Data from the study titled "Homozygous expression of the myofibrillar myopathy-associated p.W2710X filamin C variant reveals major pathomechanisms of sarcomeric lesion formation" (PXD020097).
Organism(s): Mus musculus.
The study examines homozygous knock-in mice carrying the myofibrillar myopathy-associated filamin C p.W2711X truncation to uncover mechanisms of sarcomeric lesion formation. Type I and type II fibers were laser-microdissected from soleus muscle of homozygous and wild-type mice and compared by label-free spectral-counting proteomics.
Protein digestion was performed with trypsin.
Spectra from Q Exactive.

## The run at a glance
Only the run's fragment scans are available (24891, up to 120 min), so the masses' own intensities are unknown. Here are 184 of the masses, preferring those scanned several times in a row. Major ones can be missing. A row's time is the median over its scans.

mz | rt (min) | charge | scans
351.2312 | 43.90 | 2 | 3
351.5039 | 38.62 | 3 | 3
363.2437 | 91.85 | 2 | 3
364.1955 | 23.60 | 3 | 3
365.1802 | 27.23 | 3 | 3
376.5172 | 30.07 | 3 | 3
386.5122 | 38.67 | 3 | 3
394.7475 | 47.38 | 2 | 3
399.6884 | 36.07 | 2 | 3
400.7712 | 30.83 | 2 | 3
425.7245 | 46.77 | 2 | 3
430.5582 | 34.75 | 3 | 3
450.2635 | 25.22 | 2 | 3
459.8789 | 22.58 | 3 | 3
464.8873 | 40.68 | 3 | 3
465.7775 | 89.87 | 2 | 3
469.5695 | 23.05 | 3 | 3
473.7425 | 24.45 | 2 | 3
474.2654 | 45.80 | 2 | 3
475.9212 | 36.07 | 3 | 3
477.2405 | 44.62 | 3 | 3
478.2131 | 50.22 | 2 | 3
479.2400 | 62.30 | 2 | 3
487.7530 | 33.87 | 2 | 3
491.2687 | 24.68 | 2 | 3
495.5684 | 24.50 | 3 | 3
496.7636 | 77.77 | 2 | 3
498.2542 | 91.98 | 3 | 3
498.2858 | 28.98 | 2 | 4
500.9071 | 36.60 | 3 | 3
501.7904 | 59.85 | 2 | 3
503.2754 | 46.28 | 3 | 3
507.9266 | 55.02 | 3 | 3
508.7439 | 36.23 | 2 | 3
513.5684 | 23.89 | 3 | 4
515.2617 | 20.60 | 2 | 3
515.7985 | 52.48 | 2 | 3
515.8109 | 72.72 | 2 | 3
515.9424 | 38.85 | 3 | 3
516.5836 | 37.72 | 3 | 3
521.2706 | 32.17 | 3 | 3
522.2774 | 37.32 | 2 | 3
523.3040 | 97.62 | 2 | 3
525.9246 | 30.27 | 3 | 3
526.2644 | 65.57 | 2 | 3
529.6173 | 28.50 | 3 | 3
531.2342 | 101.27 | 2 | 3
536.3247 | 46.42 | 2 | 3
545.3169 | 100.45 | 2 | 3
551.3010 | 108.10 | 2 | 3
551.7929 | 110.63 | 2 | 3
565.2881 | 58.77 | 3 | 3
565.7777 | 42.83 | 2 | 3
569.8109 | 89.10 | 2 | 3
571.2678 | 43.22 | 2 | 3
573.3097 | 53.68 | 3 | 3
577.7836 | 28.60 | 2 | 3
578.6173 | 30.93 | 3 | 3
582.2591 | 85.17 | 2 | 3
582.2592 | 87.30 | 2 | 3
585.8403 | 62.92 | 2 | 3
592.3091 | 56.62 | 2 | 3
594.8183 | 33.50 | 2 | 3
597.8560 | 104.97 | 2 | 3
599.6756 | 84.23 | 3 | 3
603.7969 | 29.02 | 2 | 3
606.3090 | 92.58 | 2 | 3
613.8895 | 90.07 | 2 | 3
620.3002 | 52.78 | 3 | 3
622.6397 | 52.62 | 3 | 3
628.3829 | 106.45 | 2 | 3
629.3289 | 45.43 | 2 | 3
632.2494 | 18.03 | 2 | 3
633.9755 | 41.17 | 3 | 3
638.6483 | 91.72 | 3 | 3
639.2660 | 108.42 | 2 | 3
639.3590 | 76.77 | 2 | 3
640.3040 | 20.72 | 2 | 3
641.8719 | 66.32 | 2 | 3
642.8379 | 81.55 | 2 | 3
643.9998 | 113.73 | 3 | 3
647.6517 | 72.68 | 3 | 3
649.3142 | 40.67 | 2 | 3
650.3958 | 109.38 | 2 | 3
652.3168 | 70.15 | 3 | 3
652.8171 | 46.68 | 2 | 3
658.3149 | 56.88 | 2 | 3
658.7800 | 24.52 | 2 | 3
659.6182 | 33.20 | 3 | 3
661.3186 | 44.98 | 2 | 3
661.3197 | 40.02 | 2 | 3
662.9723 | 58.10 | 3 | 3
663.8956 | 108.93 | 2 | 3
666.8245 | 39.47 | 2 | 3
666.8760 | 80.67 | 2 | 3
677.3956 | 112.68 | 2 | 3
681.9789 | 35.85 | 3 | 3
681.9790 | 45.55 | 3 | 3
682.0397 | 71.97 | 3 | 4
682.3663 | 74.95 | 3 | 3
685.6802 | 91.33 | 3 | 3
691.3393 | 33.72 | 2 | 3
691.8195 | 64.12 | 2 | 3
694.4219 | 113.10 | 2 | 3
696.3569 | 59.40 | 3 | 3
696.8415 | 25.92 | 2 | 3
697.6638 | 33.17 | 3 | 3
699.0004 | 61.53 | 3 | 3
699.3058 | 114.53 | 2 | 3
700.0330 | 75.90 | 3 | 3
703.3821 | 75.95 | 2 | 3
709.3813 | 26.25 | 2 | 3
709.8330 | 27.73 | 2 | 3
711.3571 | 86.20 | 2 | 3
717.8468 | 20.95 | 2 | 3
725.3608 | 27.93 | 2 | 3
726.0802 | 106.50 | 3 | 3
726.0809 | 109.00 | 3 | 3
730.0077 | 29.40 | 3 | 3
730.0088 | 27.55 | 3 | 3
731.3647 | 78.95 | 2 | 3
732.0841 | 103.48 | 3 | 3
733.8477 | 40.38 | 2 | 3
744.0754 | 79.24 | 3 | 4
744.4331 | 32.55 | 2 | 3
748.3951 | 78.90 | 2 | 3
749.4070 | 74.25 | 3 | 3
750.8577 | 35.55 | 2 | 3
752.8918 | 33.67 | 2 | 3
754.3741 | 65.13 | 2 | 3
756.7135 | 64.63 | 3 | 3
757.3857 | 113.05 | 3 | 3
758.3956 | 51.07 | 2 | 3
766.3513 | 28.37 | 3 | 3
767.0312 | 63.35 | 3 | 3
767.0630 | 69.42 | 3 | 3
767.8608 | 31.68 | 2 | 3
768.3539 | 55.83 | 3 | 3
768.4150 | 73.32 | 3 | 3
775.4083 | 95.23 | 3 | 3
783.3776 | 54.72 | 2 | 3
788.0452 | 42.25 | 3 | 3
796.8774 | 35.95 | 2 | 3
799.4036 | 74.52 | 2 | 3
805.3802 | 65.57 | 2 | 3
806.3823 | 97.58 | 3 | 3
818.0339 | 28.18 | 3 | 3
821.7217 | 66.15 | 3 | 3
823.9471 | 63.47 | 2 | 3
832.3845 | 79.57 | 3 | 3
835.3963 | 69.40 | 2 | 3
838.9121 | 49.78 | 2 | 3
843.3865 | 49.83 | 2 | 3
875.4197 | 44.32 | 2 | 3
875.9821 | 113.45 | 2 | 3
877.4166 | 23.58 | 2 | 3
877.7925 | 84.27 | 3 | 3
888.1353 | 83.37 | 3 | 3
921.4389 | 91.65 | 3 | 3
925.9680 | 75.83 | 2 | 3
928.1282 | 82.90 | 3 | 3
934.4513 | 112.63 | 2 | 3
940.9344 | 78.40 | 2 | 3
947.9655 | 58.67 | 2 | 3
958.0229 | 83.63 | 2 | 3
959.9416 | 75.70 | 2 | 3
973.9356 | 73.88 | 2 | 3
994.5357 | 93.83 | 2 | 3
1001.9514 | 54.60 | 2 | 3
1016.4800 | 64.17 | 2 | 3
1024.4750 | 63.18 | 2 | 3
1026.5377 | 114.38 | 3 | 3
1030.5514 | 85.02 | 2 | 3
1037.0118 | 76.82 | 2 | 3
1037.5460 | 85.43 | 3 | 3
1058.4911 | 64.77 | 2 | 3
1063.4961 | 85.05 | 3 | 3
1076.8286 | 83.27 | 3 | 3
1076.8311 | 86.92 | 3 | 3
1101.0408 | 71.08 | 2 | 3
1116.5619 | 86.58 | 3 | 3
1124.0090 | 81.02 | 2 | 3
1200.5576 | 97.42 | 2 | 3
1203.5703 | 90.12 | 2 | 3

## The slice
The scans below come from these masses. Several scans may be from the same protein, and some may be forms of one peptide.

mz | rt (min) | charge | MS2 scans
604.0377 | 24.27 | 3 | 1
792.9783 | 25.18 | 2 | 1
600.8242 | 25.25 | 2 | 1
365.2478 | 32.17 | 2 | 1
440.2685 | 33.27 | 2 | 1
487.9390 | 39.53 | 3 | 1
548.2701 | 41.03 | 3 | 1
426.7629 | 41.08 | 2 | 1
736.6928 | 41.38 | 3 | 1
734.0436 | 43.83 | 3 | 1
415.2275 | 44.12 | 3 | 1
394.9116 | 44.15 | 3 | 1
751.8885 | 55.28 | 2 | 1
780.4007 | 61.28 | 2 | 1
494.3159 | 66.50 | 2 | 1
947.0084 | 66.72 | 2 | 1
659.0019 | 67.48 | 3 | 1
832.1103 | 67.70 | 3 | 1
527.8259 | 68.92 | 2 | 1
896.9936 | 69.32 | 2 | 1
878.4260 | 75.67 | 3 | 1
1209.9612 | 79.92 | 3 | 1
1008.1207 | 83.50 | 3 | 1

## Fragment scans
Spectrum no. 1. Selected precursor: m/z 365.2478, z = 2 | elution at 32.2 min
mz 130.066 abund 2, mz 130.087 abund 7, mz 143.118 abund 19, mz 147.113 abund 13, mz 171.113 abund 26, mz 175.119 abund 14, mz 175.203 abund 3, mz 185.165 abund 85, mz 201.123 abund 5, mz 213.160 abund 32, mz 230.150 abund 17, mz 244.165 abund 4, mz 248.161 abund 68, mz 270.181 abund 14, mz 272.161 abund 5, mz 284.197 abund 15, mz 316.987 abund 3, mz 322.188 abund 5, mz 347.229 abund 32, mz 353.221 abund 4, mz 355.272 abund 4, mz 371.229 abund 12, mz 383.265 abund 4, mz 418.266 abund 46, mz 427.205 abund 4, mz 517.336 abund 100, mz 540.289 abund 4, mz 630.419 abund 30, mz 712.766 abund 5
Peaks accounted for: [(130.087, "y1-NH3"), (143.118, "int VA-CO"), (147.113, "y1"), (171.113, "int VA"), (185.165, "a2"), (201.123, "y4-NH3++"), (213.160, "b2"), (230.150, "y2-H2O"), (248.161, "y2"), (270.181, "int VAV"), (272.161, "int AVT"), (284.197, "int LVA"), (347.229, "y3"), (355.272, "a4"), (371.229, "int VAVT"), (383.265, "b4"), (418.266, "y4"), (517.336, "y5"), (630.419, "y6")]
Top candidate: VLVAVTK - very high, 99%
From: Titin (Ttn, A2ASS6)

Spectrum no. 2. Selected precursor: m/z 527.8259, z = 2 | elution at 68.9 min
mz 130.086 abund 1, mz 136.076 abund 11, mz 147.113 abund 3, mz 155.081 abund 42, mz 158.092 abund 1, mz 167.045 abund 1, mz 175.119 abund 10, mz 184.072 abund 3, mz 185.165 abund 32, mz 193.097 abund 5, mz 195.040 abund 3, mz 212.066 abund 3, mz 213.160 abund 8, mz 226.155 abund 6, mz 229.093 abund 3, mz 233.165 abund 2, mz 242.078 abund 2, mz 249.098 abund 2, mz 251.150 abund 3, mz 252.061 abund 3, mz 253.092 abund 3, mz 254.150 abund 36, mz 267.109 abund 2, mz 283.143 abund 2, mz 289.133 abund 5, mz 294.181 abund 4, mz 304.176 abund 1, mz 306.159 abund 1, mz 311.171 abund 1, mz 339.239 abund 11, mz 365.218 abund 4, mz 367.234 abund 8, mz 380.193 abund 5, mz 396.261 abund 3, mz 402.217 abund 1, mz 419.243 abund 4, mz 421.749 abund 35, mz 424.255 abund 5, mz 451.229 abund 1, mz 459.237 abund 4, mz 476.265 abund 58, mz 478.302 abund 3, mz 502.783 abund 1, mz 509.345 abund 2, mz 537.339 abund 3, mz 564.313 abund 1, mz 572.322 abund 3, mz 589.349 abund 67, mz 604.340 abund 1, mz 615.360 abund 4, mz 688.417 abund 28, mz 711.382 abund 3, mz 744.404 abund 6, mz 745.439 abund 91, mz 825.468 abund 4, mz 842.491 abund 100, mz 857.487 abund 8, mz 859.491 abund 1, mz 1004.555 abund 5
Peaks accounted for: [(155.081, "int PG"), (158.092, "y1-NH3"), (175.119, "y1"), (185.165, "a2"), (213.160, "b2"), (254.150, "int VPG"), (289.133, "y2-NH3"), (306.159, "y2"), (339.239, "a4"), (367.234, "b4"), (402.217, "y3-NH3"), (419.243, "y3"), (421.749, "y8++"), (424.255, "int PGVIG"), (459.237, "y4-NH3"), (476.265, "y4"), (537.339, "int PGVIGL"), (572.322, "y5-NH3"), (589.349, "y5"), (688.417, "y6"), (745.439, "y7"), (825.468, "y8-NH3"), (842.491, "y8")]
Top candidate: IVPGVIGLMR - very high, 99%
From: Titin (Ttn, A2ASS6)
Probable co-eluting peptide: NNGAGYFLEHLAFK (3+), giving y1 147.113, b2 229.093, y2 294.181, y3 365.218, y4 478.302, y5 615.360, y6 744.404, y7 857.487, y8 1004.555

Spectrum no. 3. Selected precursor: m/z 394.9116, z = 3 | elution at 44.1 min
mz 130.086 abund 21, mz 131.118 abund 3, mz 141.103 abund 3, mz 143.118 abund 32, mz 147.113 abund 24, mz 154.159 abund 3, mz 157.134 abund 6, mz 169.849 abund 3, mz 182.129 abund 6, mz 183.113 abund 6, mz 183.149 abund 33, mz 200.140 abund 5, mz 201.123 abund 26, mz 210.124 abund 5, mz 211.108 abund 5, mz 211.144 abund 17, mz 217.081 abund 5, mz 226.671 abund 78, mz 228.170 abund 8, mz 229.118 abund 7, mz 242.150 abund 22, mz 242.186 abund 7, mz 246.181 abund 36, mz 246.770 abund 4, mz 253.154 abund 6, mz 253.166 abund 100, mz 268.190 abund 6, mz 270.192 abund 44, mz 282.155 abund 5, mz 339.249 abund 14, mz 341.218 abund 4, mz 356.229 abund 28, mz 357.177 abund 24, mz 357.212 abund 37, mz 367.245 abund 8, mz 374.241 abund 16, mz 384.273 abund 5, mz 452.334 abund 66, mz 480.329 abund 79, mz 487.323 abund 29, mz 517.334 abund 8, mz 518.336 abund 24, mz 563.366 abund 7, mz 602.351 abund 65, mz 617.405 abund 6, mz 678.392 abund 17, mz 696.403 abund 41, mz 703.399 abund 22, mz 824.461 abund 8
Peaks accounted for: [(130.086, "y1-NH3"), (147.113, "y1"), (183.149, "int PL-CO"), (201.123, "int DL-CO"), (211.144, "int PL"), (217.081, "int TD"), (228.170, "y2-H2O"), (229.118, "int DL"), (242.150, "int LQ"), (246.181, "y2"), (253.166, "b2-NH3"), (270.192, "b2"), (339.249, "a3"), (341.218, "int LQV"), (356.229, "y3-H2O"), (357.177, "int DLQ"), (357.212, "y3-NH3"), (367.245, "b3"), (374.241, "y3"), (452.334, "a4"), (480.329, "b4"), (487.323, "y4"), (563.366, "b5-H2O"), (602.351, "y5"), (678.392, "b6-H2O"), (696.403, "b6"), (703.399, "y6")]
Top candidate: LRPLTDLQVK - very high, 99%
From: Titin (Ttn, A2ASS6)

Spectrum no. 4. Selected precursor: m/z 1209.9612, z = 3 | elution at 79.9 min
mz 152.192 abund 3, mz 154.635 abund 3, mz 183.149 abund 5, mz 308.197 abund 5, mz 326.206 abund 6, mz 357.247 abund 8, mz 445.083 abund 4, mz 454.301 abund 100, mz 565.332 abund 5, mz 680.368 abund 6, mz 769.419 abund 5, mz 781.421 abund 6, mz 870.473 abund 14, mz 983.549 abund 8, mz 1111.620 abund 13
Peaks accounted for: [(308.197, "int PPL"), (357.247, "y3"), (454.301, "y4"), (565.332, "y5-H2O"), (680.368, "int PIERPS"), (769.419, "y6"), (781.421, "b7"), (870.473, "y7"), (983.549, "y8"), (1111.620, "y9")]
Top candidate: VADPIERPSPPVNLNASEQTQSSVQLTWEPPLK - low, 60%
From: Titin (Ttn, A2ASS6), if the peptide is right

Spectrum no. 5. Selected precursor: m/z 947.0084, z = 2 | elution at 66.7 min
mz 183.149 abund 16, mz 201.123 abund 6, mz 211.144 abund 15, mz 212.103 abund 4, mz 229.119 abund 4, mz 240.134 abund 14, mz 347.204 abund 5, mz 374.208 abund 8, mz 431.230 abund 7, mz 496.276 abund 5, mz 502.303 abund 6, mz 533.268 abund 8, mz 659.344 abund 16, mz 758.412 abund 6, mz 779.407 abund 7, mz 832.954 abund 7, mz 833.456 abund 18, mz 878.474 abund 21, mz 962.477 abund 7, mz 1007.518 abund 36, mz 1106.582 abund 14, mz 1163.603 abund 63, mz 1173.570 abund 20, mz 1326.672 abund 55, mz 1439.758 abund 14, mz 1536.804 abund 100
Peaks accounted for: [(183.149, "int PL-CO"), (201.123, "a2"), (211.144, "int PL"), (229.119, "b2"), (347.204, "y3"), (374.208, "int PLY"), (431.230, "y8-NH3++"), (502.303, "int KPLY"), (533.268, "y5"), (659.344, "int PLYGVE"), (779.407, "y7"), (832.954, "y15++"), (878.474, "y8"), (1007.518, "y9"), (1106.582, "y10"), (1163.603, "y11"), (1326.672, "y12"), (1439.758, "y13"), (1536.804, "y14")]
Top candidate: VEKPLYGVEVFVGETAR - very high, 99%
From: Titin (Ttn, A2ASS6)

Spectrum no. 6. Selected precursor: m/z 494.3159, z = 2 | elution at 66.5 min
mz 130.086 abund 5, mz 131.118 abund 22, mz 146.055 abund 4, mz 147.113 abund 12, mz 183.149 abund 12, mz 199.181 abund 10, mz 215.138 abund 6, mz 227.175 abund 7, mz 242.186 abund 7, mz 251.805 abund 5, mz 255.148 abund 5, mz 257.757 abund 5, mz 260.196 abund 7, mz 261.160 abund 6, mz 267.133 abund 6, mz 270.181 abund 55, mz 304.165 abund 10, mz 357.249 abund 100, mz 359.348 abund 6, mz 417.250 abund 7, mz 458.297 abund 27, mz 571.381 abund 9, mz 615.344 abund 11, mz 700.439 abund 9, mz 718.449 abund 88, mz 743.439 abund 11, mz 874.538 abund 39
Peaks accounted for: [(130.086, "y1-NH3"), (147.113, "y1"), (215.138, "int LT"), (242.186, "a2"), (260.196, "y2"), (261.160, "int FL"), (270.181, "b2"), (304.165, "int K[Formyl]F"), (357.249, "y3"), (417.250, "b3"), (458.297, "y4"), (571.381, "y5"), (700.439, "y6-H2O"), (718.449, "y6"), (874.538, "y7")]
Top candidate: LK[Formyl]FLTPLK - high, 90%
From: Titin (Ttn, A2ASS6) (or a close relative)

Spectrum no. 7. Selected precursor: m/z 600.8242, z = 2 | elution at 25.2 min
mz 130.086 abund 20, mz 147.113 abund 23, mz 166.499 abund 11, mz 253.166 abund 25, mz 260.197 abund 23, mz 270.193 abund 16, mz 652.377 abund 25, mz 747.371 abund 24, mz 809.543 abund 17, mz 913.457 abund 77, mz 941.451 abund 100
Peaks accounted for: [(130.086, "y1-NH3"), (147.113, "y1"), (253.166, "b2-NH3"), (260.197, "y2"), (270.193, "b2"), (652.377, "b6"), (747.371, "y6"), (913.457, "a8"), (941.451, "b8")]
Top candidate: LRPSPTC[Carbamidomethyl]EIK - very high, 99%
From: Titin (Ttn, A2ASS6)

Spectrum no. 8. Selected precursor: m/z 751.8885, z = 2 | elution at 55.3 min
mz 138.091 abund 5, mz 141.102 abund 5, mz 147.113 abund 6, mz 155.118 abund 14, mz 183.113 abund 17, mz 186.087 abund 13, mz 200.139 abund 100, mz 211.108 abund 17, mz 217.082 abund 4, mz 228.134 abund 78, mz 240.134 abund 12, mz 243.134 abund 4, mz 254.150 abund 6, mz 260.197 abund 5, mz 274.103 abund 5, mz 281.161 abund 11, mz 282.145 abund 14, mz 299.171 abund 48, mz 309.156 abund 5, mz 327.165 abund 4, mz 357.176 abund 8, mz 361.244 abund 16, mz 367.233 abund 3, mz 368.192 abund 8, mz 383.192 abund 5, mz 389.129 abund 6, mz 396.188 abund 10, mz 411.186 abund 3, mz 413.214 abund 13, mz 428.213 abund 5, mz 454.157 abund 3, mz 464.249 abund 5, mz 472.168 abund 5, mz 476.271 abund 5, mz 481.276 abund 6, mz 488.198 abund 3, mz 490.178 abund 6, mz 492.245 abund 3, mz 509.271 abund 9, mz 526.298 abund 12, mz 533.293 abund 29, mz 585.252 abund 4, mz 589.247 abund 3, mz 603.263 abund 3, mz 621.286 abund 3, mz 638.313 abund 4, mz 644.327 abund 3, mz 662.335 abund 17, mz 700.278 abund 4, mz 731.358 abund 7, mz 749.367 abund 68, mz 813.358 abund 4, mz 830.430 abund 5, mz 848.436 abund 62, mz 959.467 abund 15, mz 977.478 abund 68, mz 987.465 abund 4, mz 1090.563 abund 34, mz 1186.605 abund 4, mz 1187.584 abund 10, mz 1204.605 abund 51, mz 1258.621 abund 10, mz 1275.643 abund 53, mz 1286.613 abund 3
Peaks accounted for: [(147.113, "y1"), (186.087, "int AN"), (200.139, "a2"), (211.108, "b2-NH3"), (217.082, "int SE"), (228.134, "b2"), (243.134, "int LE"), (260.197, "y2"), (274.103, "int SEG"), (281.161, "b3-H2O"), (282.145, "b3-NH3"), (299.171, "b3"), (357.176, "int NLE"), (361.244, "y3"), (389.129, "int SEGD"), (396.188, "b4-NH3"), (413.214, "b4"), (428.213, "int ANLE"), (476.271, "y4"), (509.271, "b5-NH3"), (526.298, "b5"), (533.293, "y5"), (644.327, "y6-H2O"), (662.335, "y6"), (731.358, "y7-H2O"), (749.367, "y7"), (830.430, "y8-H2O"), (848.436, "y8"), (959.467, "y9-H2O"), (977.478, "y9"), (1090.563, "y10"), (1186.605, "y11-H2O"), (1187.584, "y11-NH3"), (1204.605, "y11"), (1258.621, "y12-NH3"), (1275.643, "y12")]
Top candidate: NLANLEVSEGDTIK - very high, 99%
From: Titin (Ttn, A2ASS6)

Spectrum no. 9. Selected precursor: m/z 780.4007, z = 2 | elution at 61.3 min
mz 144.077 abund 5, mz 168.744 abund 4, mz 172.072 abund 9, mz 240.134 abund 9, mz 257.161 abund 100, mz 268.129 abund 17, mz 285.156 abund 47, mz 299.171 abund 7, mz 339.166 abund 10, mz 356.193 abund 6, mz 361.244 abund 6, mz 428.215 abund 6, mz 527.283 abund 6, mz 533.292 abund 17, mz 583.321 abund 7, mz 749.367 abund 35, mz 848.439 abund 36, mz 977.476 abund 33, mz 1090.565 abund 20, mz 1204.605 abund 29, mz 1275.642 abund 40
Peaks accounted for: [(144.077, "a1"), (172.072, "b1"), (257.161, "a2"), (268.129, "b2-NH3"), (285.156, "b2"), (299.171, "int LAN"), (339.166, "b3-NH3"), (356.193, "b3"), (361.244, "y3"), (428.215, "int ANLE"), (533.292, "y5"), (583.321, "b5"), (749.367, "y7"), (848.439, "y8"), (977.476, "y9"), (1090.565, "y10"), (1204.605, "y11"), (1275.642, "y12")]
Top candidate: [Carbamidomethyl]-NLANLEVSEGDTIK - low, 50%
From: Titin (Ttn, A2ASS6), if the peptide is right

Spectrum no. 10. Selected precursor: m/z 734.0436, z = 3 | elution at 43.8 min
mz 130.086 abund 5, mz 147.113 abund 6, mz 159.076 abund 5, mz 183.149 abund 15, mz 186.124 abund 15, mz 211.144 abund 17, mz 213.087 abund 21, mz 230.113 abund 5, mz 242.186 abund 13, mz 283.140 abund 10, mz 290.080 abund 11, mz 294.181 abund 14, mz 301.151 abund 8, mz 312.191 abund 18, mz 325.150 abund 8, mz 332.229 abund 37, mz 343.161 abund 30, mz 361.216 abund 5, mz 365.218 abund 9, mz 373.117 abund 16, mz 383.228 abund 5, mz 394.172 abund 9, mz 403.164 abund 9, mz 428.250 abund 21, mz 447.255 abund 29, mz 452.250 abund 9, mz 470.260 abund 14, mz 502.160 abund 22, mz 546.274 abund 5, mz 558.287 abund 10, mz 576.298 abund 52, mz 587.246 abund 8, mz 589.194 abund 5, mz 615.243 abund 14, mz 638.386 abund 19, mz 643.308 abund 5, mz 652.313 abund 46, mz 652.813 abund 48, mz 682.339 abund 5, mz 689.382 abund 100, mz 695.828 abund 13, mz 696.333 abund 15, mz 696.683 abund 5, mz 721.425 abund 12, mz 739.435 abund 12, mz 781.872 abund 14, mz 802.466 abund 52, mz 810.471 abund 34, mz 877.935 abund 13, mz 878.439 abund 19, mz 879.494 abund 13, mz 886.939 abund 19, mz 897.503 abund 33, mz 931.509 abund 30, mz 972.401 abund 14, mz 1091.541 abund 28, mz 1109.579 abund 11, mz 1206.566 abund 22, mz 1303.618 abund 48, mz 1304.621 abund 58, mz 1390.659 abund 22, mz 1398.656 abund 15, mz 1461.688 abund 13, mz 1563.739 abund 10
Peaks accounted for: [(130.086, "y1-NH3"), (147.113, "y1"), (159.076, "int AS"), (183.149, "int PL-CO"), (186.124, "int KG"), (211.144, "int PL"), (213.087, "int PD"), (242.186, "b2"), (290.080, "int C[Carbamidomethyl]E"), (294.181, "int PLT-H2O"), (301.151, "int DGK"), (312.191, "int PLT"), (332.229, "y3"), (361.216, "b7-H2O++"), (373.117, "int PDC[Carbamidomethyl]"), (383.228, "int PLTA"), (403.164, "int C[Carbamidomethyl]EI"), (428.250, "b4"), (447.255, "y4"), (470.260, "int PLTAS"), (502.160, "int PDC[Carbamidomethyl]E"), (546.274, "y9++"), (558.287, "y5-H2O"), (576.298, "y5"), (615.243, "int PDC[Carbamidomethyl]EI"), (638.386, "b6"), (643.308, "y11-H2O++"), (652.313, "y11++"), (652.813, "y11++ isotope"), (689.382, "y6"), (695.828, "y12++"), (696.333, "y12++ isotope"), (721.425, "b7-H2O"), (739.435, "b7"), (781.872, "y14++"), (802.466, "y7"), (810.471, "b8"), (877.935, "y16-H2O++"), (878.439, "y16-H2O++ isotope"), (879.494, "b9-H2O"), (886.939, "y16++"), (897.503, "b9"), (931.509, "y8"), (1091.541, "y9"), (1109.579, "b11"), (1206.566, "y10"), (1303.618, "y11"), (1304.621, "y11 isotope"), (1390.659, "y12"), (1398.656, "b13"), (1461.688, "y13")]
Top candidate: LKGEPLTASPDC[Carbamidomethyl]EIIEDGKK - very high, 99%
From: Titin (Ttn, A2ASS6)

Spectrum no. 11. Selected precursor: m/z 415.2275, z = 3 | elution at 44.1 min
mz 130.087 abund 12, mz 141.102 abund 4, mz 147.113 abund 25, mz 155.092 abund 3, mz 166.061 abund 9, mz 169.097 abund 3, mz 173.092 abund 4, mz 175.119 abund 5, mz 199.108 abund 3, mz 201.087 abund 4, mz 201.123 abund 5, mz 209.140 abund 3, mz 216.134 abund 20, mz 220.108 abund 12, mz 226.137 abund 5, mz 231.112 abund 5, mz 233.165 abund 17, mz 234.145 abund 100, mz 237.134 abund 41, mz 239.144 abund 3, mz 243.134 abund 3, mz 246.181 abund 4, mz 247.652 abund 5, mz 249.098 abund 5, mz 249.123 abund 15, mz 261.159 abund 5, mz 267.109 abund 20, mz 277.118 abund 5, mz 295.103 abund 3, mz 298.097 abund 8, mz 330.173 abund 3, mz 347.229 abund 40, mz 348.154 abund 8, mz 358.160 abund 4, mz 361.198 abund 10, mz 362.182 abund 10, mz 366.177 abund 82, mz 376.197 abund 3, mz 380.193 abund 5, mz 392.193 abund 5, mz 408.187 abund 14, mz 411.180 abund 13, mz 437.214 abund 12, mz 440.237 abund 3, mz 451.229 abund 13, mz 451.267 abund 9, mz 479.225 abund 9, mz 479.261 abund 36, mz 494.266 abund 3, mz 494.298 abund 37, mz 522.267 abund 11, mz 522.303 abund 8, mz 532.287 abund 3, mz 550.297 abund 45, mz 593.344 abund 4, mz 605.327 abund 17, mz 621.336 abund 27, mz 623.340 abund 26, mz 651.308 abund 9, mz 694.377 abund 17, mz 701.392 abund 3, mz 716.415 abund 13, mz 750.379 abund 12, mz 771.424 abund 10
Peaks accounted for: [(130.087, "y1-NH3"), (147.113, "y1"), (173.092, "int AE-CO"), (201.087, "int AE"), (201.123, "int IS"), (209.140, "a2"), (216.134, "y2-H2O"), (233.165, "int FI-CO"), (234.145, "y2"), (237.134, "b2"), (243.134, "int EL"), (247.652, "y4++"), (249.098, "int HE-H2O"), (249.123, "int EF-CO"), (261.159, "int FI"), (267.109, "int HE"), (277.118, "int EF"), (347.229, "y3"), (348.154, "int AEF"), (362.182, "int HEL-H2O"), (366.177, "b3"), (380.193, "int HEL"), (451.229, "int HELA"), (451.267, "a4"), (479.261, "b4"), (494.298, "y4"), (522.303, "a5"), (532.287, "b5-H2O"), (550.297, "b5"), (593.344, "a6"), (605.327, "y5-H2O"), (621.336, "b6"), (623.340, "y5"), (694.377, "y6"), (750.379, "b7")]
Top candidate: VHELAAEFISK - very high, 99%
From: Titin (Ttn, A2ASS6)

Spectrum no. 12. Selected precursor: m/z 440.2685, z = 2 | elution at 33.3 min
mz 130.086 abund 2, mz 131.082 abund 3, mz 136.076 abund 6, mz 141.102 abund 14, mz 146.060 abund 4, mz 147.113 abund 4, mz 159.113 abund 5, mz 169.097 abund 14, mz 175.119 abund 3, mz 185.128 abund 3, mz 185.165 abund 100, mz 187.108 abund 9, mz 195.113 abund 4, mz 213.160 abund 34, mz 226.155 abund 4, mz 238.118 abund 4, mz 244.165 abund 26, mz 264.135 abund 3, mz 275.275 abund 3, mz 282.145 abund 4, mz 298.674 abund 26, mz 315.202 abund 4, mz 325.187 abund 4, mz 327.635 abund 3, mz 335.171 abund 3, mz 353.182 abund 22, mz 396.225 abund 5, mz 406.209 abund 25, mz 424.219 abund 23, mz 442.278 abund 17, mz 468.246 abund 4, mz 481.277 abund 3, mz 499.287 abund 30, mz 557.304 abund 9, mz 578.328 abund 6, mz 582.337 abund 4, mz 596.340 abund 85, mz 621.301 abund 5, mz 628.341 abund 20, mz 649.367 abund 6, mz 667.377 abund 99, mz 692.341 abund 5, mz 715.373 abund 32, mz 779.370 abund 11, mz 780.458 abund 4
Peaks accounted for: [(130.086, "y1-NH3"), (141.102, "int AP-CO"), (147.113, "y1"), (169.097, "int AP"), (185.128, "int IA"), (185.165, "a2"), (195.113, "int PP"), (213.160, "b2"), (226.155, "y2-H2O"), (244.165, "y2"), (264.135, "int PPS-H2O"), (282.145, "int PPS"), (298.674, "y6++"), (315.202, "y3"), (325.187, "y7-H2O++"), (353.182, "int APPS"), (481.277, "y5-H2O"), (499.287, "y5"), (578.328, "y6-H2O"), (596.340, "y6"), (649.367, "y7-H2O"), (667.377, "y7"), (780.458, "y8")]
Top candidate: VIAPPSAPK - very high, 99%
From: Titin (Ttn, A2ASS6)

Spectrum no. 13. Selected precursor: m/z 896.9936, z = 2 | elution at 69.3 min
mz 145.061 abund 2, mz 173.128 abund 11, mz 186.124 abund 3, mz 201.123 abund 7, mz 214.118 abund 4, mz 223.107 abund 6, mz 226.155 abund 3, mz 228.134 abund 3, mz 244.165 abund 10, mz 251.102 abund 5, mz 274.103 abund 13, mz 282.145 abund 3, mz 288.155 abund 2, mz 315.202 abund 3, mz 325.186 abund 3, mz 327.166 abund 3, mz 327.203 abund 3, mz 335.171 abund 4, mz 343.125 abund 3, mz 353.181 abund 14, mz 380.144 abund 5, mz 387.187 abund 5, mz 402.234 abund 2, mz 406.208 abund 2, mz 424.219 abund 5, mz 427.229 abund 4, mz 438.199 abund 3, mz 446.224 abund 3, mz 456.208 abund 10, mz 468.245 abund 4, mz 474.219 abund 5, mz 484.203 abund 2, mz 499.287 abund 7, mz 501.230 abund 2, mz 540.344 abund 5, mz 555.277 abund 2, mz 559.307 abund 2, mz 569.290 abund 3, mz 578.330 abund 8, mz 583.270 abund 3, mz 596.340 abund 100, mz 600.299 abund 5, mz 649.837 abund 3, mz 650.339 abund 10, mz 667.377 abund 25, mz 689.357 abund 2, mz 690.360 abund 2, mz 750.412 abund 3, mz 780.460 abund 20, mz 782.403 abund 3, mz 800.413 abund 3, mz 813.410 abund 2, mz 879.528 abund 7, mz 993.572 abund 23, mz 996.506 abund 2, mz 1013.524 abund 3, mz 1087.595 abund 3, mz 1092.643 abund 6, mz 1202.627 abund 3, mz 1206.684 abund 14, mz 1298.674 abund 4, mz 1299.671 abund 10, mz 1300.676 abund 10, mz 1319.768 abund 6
Compared with scan 12, this peptide measures about 913.45 Da heavier. The peaks in common include scan 12's y2, y3, y5, y6, y7 and y8.
Peaks accounted for: [(145.061, "int SG"), (173.128, "a2"), (186.124, "int NV-CO"), (201.123, "b2"), (214.118, "int NV"), (226.155, "y2-H2O"), (228.134, "int IN"), (244.165, "y2"), (274.103, "int SGE"), (282.145, "int PPS"), (288.155, "b3"), (315.202, "y3"), (327.166, "b4-H2O"), (327.203, "int INV"), (353.181, "int APPS"), (387.187, "int ISGE"), (402.234, "y4"), (427.229, "int NVNV"), (446.224, "a5"), (456.208, "b5-H2O"), (474.219, "b5"), (499.287, "y5"), (569.290, "b6-H2O"), (578.330, "y6-H2O"), (596.340, "y6"), (667.377, "y7"), (780.460, "y8"), (782.403, "b8-H2O"), (800.413, "b8"), (879.528, "y9"), (993.572, "y10"), (996.506, "b10-NH3"), (1013.524, "b10"), (1092.643, "y11"), (1206.684, "y12"), (1319.768, "y13")]
Top candidate: SISGEINVNVIAPPSAPK - very high, 99%
From: Titin (Ttn, A2ASS6)

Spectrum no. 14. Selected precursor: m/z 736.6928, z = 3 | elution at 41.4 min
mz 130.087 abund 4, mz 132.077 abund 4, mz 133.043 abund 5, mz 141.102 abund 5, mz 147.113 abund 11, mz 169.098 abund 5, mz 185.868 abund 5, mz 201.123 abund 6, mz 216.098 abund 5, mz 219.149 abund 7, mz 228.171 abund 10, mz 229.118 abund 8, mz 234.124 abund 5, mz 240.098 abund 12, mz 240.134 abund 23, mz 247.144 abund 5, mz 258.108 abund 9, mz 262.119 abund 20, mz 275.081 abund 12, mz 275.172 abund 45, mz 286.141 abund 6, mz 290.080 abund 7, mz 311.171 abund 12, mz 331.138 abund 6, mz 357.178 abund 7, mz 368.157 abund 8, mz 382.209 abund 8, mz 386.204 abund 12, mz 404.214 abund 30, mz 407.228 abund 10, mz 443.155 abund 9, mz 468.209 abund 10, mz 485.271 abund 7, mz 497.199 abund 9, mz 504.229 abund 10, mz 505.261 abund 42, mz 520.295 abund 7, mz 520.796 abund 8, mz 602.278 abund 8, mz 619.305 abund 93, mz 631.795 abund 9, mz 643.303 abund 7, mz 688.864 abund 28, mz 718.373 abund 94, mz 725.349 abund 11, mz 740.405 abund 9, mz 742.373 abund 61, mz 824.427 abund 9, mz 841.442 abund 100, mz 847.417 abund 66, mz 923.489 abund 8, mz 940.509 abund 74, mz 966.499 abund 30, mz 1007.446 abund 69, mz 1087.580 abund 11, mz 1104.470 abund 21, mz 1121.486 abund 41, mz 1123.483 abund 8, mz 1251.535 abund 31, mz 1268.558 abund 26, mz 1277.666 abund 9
Peaks accounted for: [(130.087, "y1-NH3"), (133.043, "immonium C(cam)"), (147.113, "y1"), (201.123, "y2-NH3"), (216.098, "int NT"), (219.149, "int VF-CO"), (228.171, "b2"), (229.118, "int EV"), (234.124, "int FN-CO"), (240.098, "int EQ-H2O"), (247.144, "int VF"), (258.108, "int EQ"), (262.119, "int FN"), (275.081, "int NC[Carbamidomethyl]"), (275.172, "y3"), (290.080, "int C[Carbamidomethyl]E"), (357.178, "int QEV"), (386.204, "y4-H2O"), (404.214, "y4"), (485.271, "b4"), (504.229, "y9++"), (505.261, "y5"), (602.278, "y6-NH3"), (619.305, "y6"), (718.373, "y7"), (725.349, "b6-NH3"), (742.373, "b6"), (841.442, "b7"), (847.417, "y8"), (923.489, "b8-NH3"), (940.509, "b8"), (1007.446, "y9"), (1087.580, "b9"), (1104.470, "y10-NH3"), (1121.486, "y10"), (1251.535, "y11-NH3"), (1268.558, "y11")]
Top candidate: VKEQQEVVFNC[Carbamidomethyl]EVNTEGAK - very high, 99%
From: Titin (Ttn, A2ASS6)

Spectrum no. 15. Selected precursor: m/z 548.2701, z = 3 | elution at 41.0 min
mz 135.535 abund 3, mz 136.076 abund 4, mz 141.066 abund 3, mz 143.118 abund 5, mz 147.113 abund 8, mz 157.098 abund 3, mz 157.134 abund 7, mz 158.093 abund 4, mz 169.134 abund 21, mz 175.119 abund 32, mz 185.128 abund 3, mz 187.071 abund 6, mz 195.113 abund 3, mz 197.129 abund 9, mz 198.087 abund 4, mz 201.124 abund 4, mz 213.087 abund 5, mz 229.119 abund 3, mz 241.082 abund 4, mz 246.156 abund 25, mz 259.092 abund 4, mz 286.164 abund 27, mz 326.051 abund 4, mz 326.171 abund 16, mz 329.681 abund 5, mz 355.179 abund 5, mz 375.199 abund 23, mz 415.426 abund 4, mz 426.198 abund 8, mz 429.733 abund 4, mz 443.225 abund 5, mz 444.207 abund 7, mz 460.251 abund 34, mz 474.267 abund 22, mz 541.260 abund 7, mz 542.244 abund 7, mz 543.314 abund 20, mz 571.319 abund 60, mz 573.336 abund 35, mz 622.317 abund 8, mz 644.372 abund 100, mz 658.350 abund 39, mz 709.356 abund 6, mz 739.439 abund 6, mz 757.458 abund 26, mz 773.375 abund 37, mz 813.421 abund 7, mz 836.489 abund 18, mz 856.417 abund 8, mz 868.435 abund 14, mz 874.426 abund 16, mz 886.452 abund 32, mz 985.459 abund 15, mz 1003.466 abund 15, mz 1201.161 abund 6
Peaks accounted for: [(157.098, "b2"), (158.093, "y1-NH3"), (169.134, "int PV-CO"), (175.119, "y1"), (187.071, "int GE"), (197.129, "int PV"), (201.124, "int VE-CO"), (229.119, "int VE"), (246.156, "y2"), (286.164, "y5++"), (326.171, "int EPV"), (329.681, "y6++"), (375.199, "y3"), (426.198, "b5-H2O"), (444.207, "b5"), (474.267, "y4"), (541.260, "b6"), (542.244, "int PVETD"), (571.319, "y5"), (622.317, "b7-H2O"), (658.350, "y6"), (773.375, "y7"), (856.417, "y8-H2O"), (874.426, "y8"), (985.459, "b10"), (1003.466, "y9")]
Top candidate: VGTGEPVETDSPVEAR - very high, 99%
From: Titin (Ttn, A2ASS6)

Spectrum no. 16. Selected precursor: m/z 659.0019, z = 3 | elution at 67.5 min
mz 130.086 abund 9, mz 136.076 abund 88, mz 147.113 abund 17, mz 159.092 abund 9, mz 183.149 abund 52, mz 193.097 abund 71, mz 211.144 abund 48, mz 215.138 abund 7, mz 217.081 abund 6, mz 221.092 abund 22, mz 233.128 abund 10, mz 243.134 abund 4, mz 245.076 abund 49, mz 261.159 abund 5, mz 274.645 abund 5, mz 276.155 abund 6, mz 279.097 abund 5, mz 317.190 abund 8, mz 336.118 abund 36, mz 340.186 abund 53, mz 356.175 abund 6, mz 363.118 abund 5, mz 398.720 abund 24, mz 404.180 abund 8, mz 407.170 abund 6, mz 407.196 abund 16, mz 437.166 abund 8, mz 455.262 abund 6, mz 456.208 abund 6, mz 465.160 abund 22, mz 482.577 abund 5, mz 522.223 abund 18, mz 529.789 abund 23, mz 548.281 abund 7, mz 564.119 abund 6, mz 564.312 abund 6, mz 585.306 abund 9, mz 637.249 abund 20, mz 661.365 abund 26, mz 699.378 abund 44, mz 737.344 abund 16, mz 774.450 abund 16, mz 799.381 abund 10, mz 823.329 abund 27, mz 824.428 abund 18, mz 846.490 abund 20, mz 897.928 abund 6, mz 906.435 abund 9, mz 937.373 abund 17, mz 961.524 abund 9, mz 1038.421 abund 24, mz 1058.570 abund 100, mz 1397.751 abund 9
Peaks accounted for: [(130.086, "y1-NH3"), (136.076, "immonium Y"), (147.113, "y1"), (183.149, "int IP-CO"), (193.097, "a2"), (211.144, "int IP"), (215.138, "int EI-CO"), (217.081, "int DE-CO"), (221.092, "b2"), (243.134, "int EI"), (245.076, "int DE"), (279.097, "int YD"), (336.118, "b3"), (340.186, "int EIP"), (437.166, "a4"), (456.208, "int PN[Deamidated]DK"), (465.160, "b4"), (529.789, "y9++"), (585.306, "y10-H2O++"), (699.378, "y12++"), (737.344, "b13++"), (846.490, "y7"), (906.435, "b16-NH3++"), (961.524, "y8"), (1058.570, "y9"), (1397.751, "y12")]
Top candidate: GYDEIPLEPN[Deamidated]DKTEILK - very high, 98%
From: Titin (Ttn, A2ASS6)

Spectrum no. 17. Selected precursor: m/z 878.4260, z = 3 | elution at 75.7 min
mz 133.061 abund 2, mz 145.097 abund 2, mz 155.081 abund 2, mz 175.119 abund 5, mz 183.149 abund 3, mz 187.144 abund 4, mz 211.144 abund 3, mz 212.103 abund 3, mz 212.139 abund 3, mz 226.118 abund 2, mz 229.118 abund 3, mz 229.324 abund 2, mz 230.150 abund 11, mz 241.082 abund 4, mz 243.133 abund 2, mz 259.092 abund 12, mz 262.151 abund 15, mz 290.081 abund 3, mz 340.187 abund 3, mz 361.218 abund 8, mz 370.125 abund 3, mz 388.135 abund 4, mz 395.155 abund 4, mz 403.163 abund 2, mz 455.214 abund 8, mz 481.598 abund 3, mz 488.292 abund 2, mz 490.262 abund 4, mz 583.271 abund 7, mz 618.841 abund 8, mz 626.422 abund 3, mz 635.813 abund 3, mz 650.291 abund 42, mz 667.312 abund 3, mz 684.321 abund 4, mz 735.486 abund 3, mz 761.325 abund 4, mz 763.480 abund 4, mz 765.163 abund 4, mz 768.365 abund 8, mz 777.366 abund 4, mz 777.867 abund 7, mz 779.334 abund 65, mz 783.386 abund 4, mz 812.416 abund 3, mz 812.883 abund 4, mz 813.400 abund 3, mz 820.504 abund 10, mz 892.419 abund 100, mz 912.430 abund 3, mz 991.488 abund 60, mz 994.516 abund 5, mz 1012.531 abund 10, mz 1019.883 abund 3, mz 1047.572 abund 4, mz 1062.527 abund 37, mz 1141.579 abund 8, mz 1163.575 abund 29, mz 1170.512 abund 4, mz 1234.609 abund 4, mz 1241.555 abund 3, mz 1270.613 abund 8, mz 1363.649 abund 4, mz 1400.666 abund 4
Peaks accounted for: [(175.119, "y1"), (183.149, "int PL-CO"), (211.144, "int PL"), (212.139, "b2-H2O"), (229.118, "int VE"), (230.150, "b2"), (241.082, "int EE-H2O"), (243.133, "int LE"), (259.092, "int EE"), (262.151, "y2"), (290.081, "int EC[Carbamidomethyl]"), (340.187, "int PLE"), (361.218, "y3"), (370.125, "int EEE-H2O"), (388.135, "int EEE"), (403.163, "int LEC[Carbamidomethyl]"), (455.214, "int PLED"), (490.262, "y4"), (583.271, "int PLEDQ"), (635.813, "b11++"), (650.291, "y5"), (684.321, "int PLEDQT"), (761.325, "y6-H2O"), (777.366, "b14-H2O++"), (777.867, "b14-NH3++"), (779.334, "y6"), (812.416, "b7"), (812.883, "b15-H2O++"), (892.419, "y7"), (991.488, "y8"), (994.516, "b9-H2O"), (1012.531, "b9"), (1062.527, "y9"), (1141.579, "b10"), (1163.575, "y10"), (1234.609, "y11"), (1270.613, "b11"), (1363.649, "y12")]
Top candidate: TKPLEDQTVEEEATAVLEC[Carbamidomethyl]EVSR - very high, 99%
From: Titin (Ttn, A2ASS6)

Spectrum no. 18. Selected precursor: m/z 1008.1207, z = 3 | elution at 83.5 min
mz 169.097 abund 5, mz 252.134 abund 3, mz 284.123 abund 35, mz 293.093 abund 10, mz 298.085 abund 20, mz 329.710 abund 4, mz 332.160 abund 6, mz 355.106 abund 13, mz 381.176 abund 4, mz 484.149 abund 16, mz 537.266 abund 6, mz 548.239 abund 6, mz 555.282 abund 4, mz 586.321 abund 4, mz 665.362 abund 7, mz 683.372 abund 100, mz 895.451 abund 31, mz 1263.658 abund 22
Peaks accounted for: [(169.097, "int PA"), (284.123, "int PGE"), (298.085, "b3"), (332.160, "int PAY"), (355.106, "b4"), (381.176, "int PGEP"), (484.149, "b5"), (537.266, "int PPENV"), (548.239, "int PAYTD"), (586.321, "y5"), (665.362, "y6-H2O"), (683.372, "y6"), (895.451, "y8"), (1263.658, "y12")]
Top candidate: C[Pyro-carbamidomethyl]GPGEPAYTDEPVNMSAPATVPDPPENVK - very low, 35%
From: Titin (Ttn, A2ASS6), if the peptide is right

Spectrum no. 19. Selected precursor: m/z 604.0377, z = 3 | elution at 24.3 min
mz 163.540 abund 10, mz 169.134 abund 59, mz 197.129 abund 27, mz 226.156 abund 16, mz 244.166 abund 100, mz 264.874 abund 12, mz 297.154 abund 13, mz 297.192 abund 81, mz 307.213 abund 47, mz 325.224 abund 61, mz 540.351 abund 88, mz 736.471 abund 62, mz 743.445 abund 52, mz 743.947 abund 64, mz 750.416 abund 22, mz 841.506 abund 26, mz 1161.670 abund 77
Peaks accounted for: [(169.134, "int PV-CO"), (197.129, "int PV"), (226.156, "b2"), (244.166, "y2"), (297.154, "int PAQ"), (297.192, "int KPA"), (307.213, "b3-H2O"), (325.224, "b3"), (540.351, "y5"), (736.471, "y7"), (743.445, "y14++"), (743.947, "y14++ isotope"), (841.506, "y16++"), (1161.670, "y11")]
Top candidate: KPVPVKPAQEPVPAKPK - high, 90%
From: Titin (Ttn, A2ASS6)

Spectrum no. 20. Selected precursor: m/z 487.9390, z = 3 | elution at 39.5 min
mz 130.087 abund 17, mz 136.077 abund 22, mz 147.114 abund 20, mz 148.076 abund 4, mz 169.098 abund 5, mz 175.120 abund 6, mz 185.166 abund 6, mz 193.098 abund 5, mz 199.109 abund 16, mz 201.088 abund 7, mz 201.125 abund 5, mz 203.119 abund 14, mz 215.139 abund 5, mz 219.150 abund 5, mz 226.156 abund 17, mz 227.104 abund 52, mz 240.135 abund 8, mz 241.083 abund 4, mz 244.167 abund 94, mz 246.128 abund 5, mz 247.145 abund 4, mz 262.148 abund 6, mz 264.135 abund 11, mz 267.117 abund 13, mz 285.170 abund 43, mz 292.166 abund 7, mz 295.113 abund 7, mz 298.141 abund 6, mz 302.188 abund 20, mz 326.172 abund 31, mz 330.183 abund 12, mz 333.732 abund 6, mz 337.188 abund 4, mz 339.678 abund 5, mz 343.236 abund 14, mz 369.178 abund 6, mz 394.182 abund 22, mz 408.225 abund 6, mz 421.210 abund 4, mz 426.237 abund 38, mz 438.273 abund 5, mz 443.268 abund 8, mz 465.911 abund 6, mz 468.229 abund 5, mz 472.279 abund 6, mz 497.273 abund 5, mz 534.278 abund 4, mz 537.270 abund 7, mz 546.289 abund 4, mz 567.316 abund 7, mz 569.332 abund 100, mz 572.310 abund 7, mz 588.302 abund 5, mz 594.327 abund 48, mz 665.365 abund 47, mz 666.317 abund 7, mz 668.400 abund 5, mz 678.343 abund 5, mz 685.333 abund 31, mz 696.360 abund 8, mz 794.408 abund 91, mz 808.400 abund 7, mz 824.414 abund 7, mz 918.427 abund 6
Peaks accounted for: [(130.087, "y1-NH3"), (147.114, "y1"), (169.098, "b3-H2O++"), (199.109, "int PE-CO"), (201.088, "int EA"), (226.156, "b2"), (227.104, "int PE"), (240.135, "int APA"), (244.167, "y2"), (262.148, "b5++"), (285.170, "y5++"), (298.141, "int PEA"), (326.172, "int EVP"), (337.188, "b3-H2O"), (343.236, "y3"), (369.178, "int EAPA"), (408.225, "b4-H2O"), (426.237, "b4"), (472.279, "y4"), (537.270, "int PEAPAA"), (569.332, "y5"), (594.327, "b6"), (665.365, "b7"), (668.400, "y6"), (794.408, "b8")]
Top candidate: KPEAPAAEVPEVPK - high, 90%
From: Titin (Ttn, A2ASS6)

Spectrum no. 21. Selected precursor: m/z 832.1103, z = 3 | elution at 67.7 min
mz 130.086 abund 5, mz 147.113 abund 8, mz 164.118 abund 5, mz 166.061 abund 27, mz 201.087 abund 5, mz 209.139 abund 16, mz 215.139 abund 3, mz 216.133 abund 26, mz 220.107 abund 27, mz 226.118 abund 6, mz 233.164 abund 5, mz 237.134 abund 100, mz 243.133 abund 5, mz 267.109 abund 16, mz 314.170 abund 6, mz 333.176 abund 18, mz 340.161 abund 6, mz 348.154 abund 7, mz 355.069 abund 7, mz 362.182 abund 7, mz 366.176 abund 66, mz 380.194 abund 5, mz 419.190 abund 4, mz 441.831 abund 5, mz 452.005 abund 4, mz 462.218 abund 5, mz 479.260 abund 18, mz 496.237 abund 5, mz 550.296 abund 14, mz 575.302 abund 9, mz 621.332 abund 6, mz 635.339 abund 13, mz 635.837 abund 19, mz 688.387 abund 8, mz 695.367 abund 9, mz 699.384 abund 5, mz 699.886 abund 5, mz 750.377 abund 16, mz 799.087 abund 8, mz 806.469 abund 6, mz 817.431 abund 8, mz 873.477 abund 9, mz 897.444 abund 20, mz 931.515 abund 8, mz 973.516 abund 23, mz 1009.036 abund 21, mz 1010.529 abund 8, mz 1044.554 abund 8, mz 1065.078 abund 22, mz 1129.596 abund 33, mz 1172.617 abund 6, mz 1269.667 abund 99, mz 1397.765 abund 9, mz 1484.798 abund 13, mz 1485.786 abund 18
Compared with scan 11, the neutral mass is about 1250.65 Da heavier. The peaks in common include scan 11's b2, b3, b4, b5, b6, b7 and y1. Moved by the same mass: that scan's y2 to 1484.798 (y13 here).
Peaks accounted for: [(130.086, "y1-NH3"), (147.113, "y1"), (201.087, "int AE"), (209.139, "a2"), (215.139, "int EL-CO"), (216.133, "int SK"), (226.118, "int PQ"), (237.134, "b2"), (243.133, "int EL"), (267.109, "int HE"), (314.170, "int ELA"), (333.176, "y3"), (340.161, "int PQN"), (348.154, "int AEF"), (362.182, "int HEL-H2O"), (366.176, "b3"), (380.194, "int HEL"), (419.190, "int AAEF"), (462.218, "y4"), (479.260, "b4"), (550.296, "b5"), (575.302, "y5"), (621.332, "b6"), (635.339, "y11++"), (635.837, "y11++ isotope"), (688.387, "y6"), (695.367, "int PQNLEI"), (699.384, "y12++"), (699.886, "y12++ isotope"), (750.377, "b7"), (799.087, "y21+++"), (817.431, "y7"), (897.444, "b8"), (1010.529, "b9"), (1044.554, "y9"), (1065.078, "y19++"), (1129.596, "y20++"), (1172.617, "y10"), (1269.667, "y11"), (1397.765, "y12"), (1484.798, "y13")]
Top candidate: VHELAAEFISKPQNLEILEGEK - very high, 99%
From: Titin (Ttn, A2ASS6)

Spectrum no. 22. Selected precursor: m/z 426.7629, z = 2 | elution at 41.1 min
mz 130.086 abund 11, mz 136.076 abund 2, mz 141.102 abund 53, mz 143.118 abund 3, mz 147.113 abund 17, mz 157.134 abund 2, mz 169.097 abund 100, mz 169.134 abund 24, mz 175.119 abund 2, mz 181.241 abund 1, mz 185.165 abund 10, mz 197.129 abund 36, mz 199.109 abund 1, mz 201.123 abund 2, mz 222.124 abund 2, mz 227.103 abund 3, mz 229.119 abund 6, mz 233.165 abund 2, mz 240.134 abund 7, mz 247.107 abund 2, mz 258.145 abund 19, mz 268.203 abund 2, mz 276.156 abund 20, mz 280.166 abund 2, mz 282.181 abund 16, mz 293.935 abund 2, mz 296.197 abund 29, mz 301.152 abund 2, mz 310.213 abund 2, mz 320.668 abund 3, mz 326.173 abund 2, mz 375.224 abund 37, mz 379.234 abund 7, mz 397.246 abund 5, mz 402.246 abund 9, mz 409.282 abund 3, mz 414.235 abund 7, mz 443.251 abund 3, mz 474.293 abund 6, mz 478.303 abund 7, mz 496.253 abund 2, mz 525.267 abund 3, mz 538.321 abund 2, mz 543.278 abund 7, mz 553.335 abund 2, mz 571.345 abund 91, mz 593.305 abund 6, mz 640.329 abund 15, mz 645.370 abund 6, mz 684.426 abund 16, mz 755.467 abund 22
Peaks accounted for: [(130.086, "y1-NH3"), (141.102, "a2"), (147.113, "y1"), (169.097, "b2"), (169.134, "int PV-CO"), (197.129, "int PV"), (201.123, "int VE-CO"), (229.119, "int VE"), (258.145, "y2-H2O"), (276.156, "y2"), (282.181, "b3"), (296.197, "int PVV"), (310.213, "int IPV"), (375.224, "y3"), (379.234, "b4"), (409.282, "int IPVV"), (474.293, "y4"), (478.303, "b5"), (553.335, "y5-H2O"), (571.345, "y5"), (684.426, "y6"), (755.467, "y7")]
Top candidate: PAIPVVEK - very high, 99%
From: Titin (Ttn, A2ASS6)

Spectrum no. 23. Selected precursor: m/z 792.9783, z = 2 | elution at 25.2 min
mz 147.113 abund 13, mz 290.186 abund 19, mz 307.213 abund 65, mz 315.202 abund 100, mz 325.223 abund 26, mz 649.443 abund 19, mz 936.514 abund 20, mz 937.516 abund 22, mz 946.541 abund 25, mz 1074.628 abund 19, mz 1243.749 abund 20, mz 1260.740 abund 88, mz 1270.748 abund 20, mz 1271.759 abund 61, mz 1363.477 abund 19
Relative to scan 19, this peptide measures about 225.15 Da lighter. Recurring here: scan 19's b3. Moved by the same mass: that scan's y5 to 315.202 (y3 here), y11 to 936.514 (y9 here).
Peaks accounted for: [(147.113, "y1"), (307.213, "b3-H2O"), (315.202, "y3"), (325.223, "b3"), (649.443, "b6"), (936.514, "y9"), (937.516, "y9 isotope"), (1074.628, "b10"), (1260.740, "y12"), (1270.748, "b12")]
Top candidate: KPVPVKPAQEPVPAK - high, 90%
From: Titin (Ttn, A2ASS6)

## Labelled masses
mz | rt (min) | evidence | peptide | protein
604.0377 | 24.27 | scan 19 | KPVPVKPAQEPVPAKPK | Ttn
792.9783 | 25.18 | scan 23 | KPVPVKPAQEPVPAK | Ttn
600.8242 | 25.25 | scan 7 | LRPSPTC[Carbamidomethyl]EIK | Ttn
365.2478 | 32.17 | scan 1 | VLVAVTK | Ttn
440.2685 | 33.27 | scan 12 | VIAPPSAPK | Ttn
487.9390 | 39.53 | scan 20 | KPEAPAAEVPEVPK | Ttn
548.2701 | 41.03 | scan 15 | VGTGEPVETDSPVEAR | Ttn
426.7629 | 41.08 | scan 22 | PAIPVVEK | Ttn
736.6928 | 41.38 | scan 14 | VKEQQEVVFNC[Carbamidomethyl]EVNTEGAK | Ttn
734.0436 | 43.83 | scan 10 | LKGEPLTASPDC[Carbamidomethyl]EIIEDGKK | Ttn
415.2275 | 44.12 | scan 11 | VHELAAEFISK | Ttn
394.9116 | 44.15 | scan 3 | LRPLTDLQVK | Ttn
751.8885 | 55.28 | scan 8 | NLANLEVSEGDTIK | Ttn
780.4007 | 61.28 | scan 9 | [Carbamidomethyl]-NLANLEVSEGDTIK (only a guess) | Ttn, if the peptide is right
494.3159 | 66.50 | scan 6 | LK[Formyl]FLTPLK | Ttn (or a close relative)
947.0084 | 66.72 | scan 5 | VEKPLYGVEVFVGETAR | Ttn
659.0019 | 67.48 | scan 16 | GYDEIPLEPN[Deamidated]DKTEILK | Ttn
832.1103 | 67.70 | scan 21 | VHELAAEFISKPQNLEILEGEK | Ttn
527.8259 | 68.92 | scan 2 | IVPGVIGLMR | Ttn
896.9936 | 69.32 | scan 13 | SISGEINVNVIAPPSAPK | Ttn
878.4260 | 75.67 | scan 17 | TKPLEDQTVEEEATAVLEC[Carbamidomethyl]EVSR | Ttn
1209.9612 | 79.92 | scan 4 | VADPIERPSPPVNLNASEQTQSSVQLTWEPPLK (uncertain) | Ttn, if the peptide is right
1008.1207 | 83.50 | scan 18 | C[Pyro-carbamidomethyl]GPGEPAYTDEPVNMSAPATVPDPPENVK (only a guess) | Ttn, if the peptide is right

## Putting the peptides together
- Scans 1, 2, 3, 5, 6, 7, 8, 10, 11, 12, 13, 14, 15, 16, 17, 19, 20, 21, 22 and 23: 20 peptides of Titin (Ttn, A2ASS6). These scans cover residues 10522-10528, 10665-10681, 11835-11848, 12448-12455, 13047-13056, 13130-13146, 13225-13234, 13542-13558, 13574-13593, 13718-13725, 14077-14099, 14166-14175, 14257-14270, 14336-14357, 14440-14458, 14959-14974 and 15264-15281 of its 35213 residues. 1 of the peptides could also come from a close relative. Scans 4, 9 and 18 may belong here too.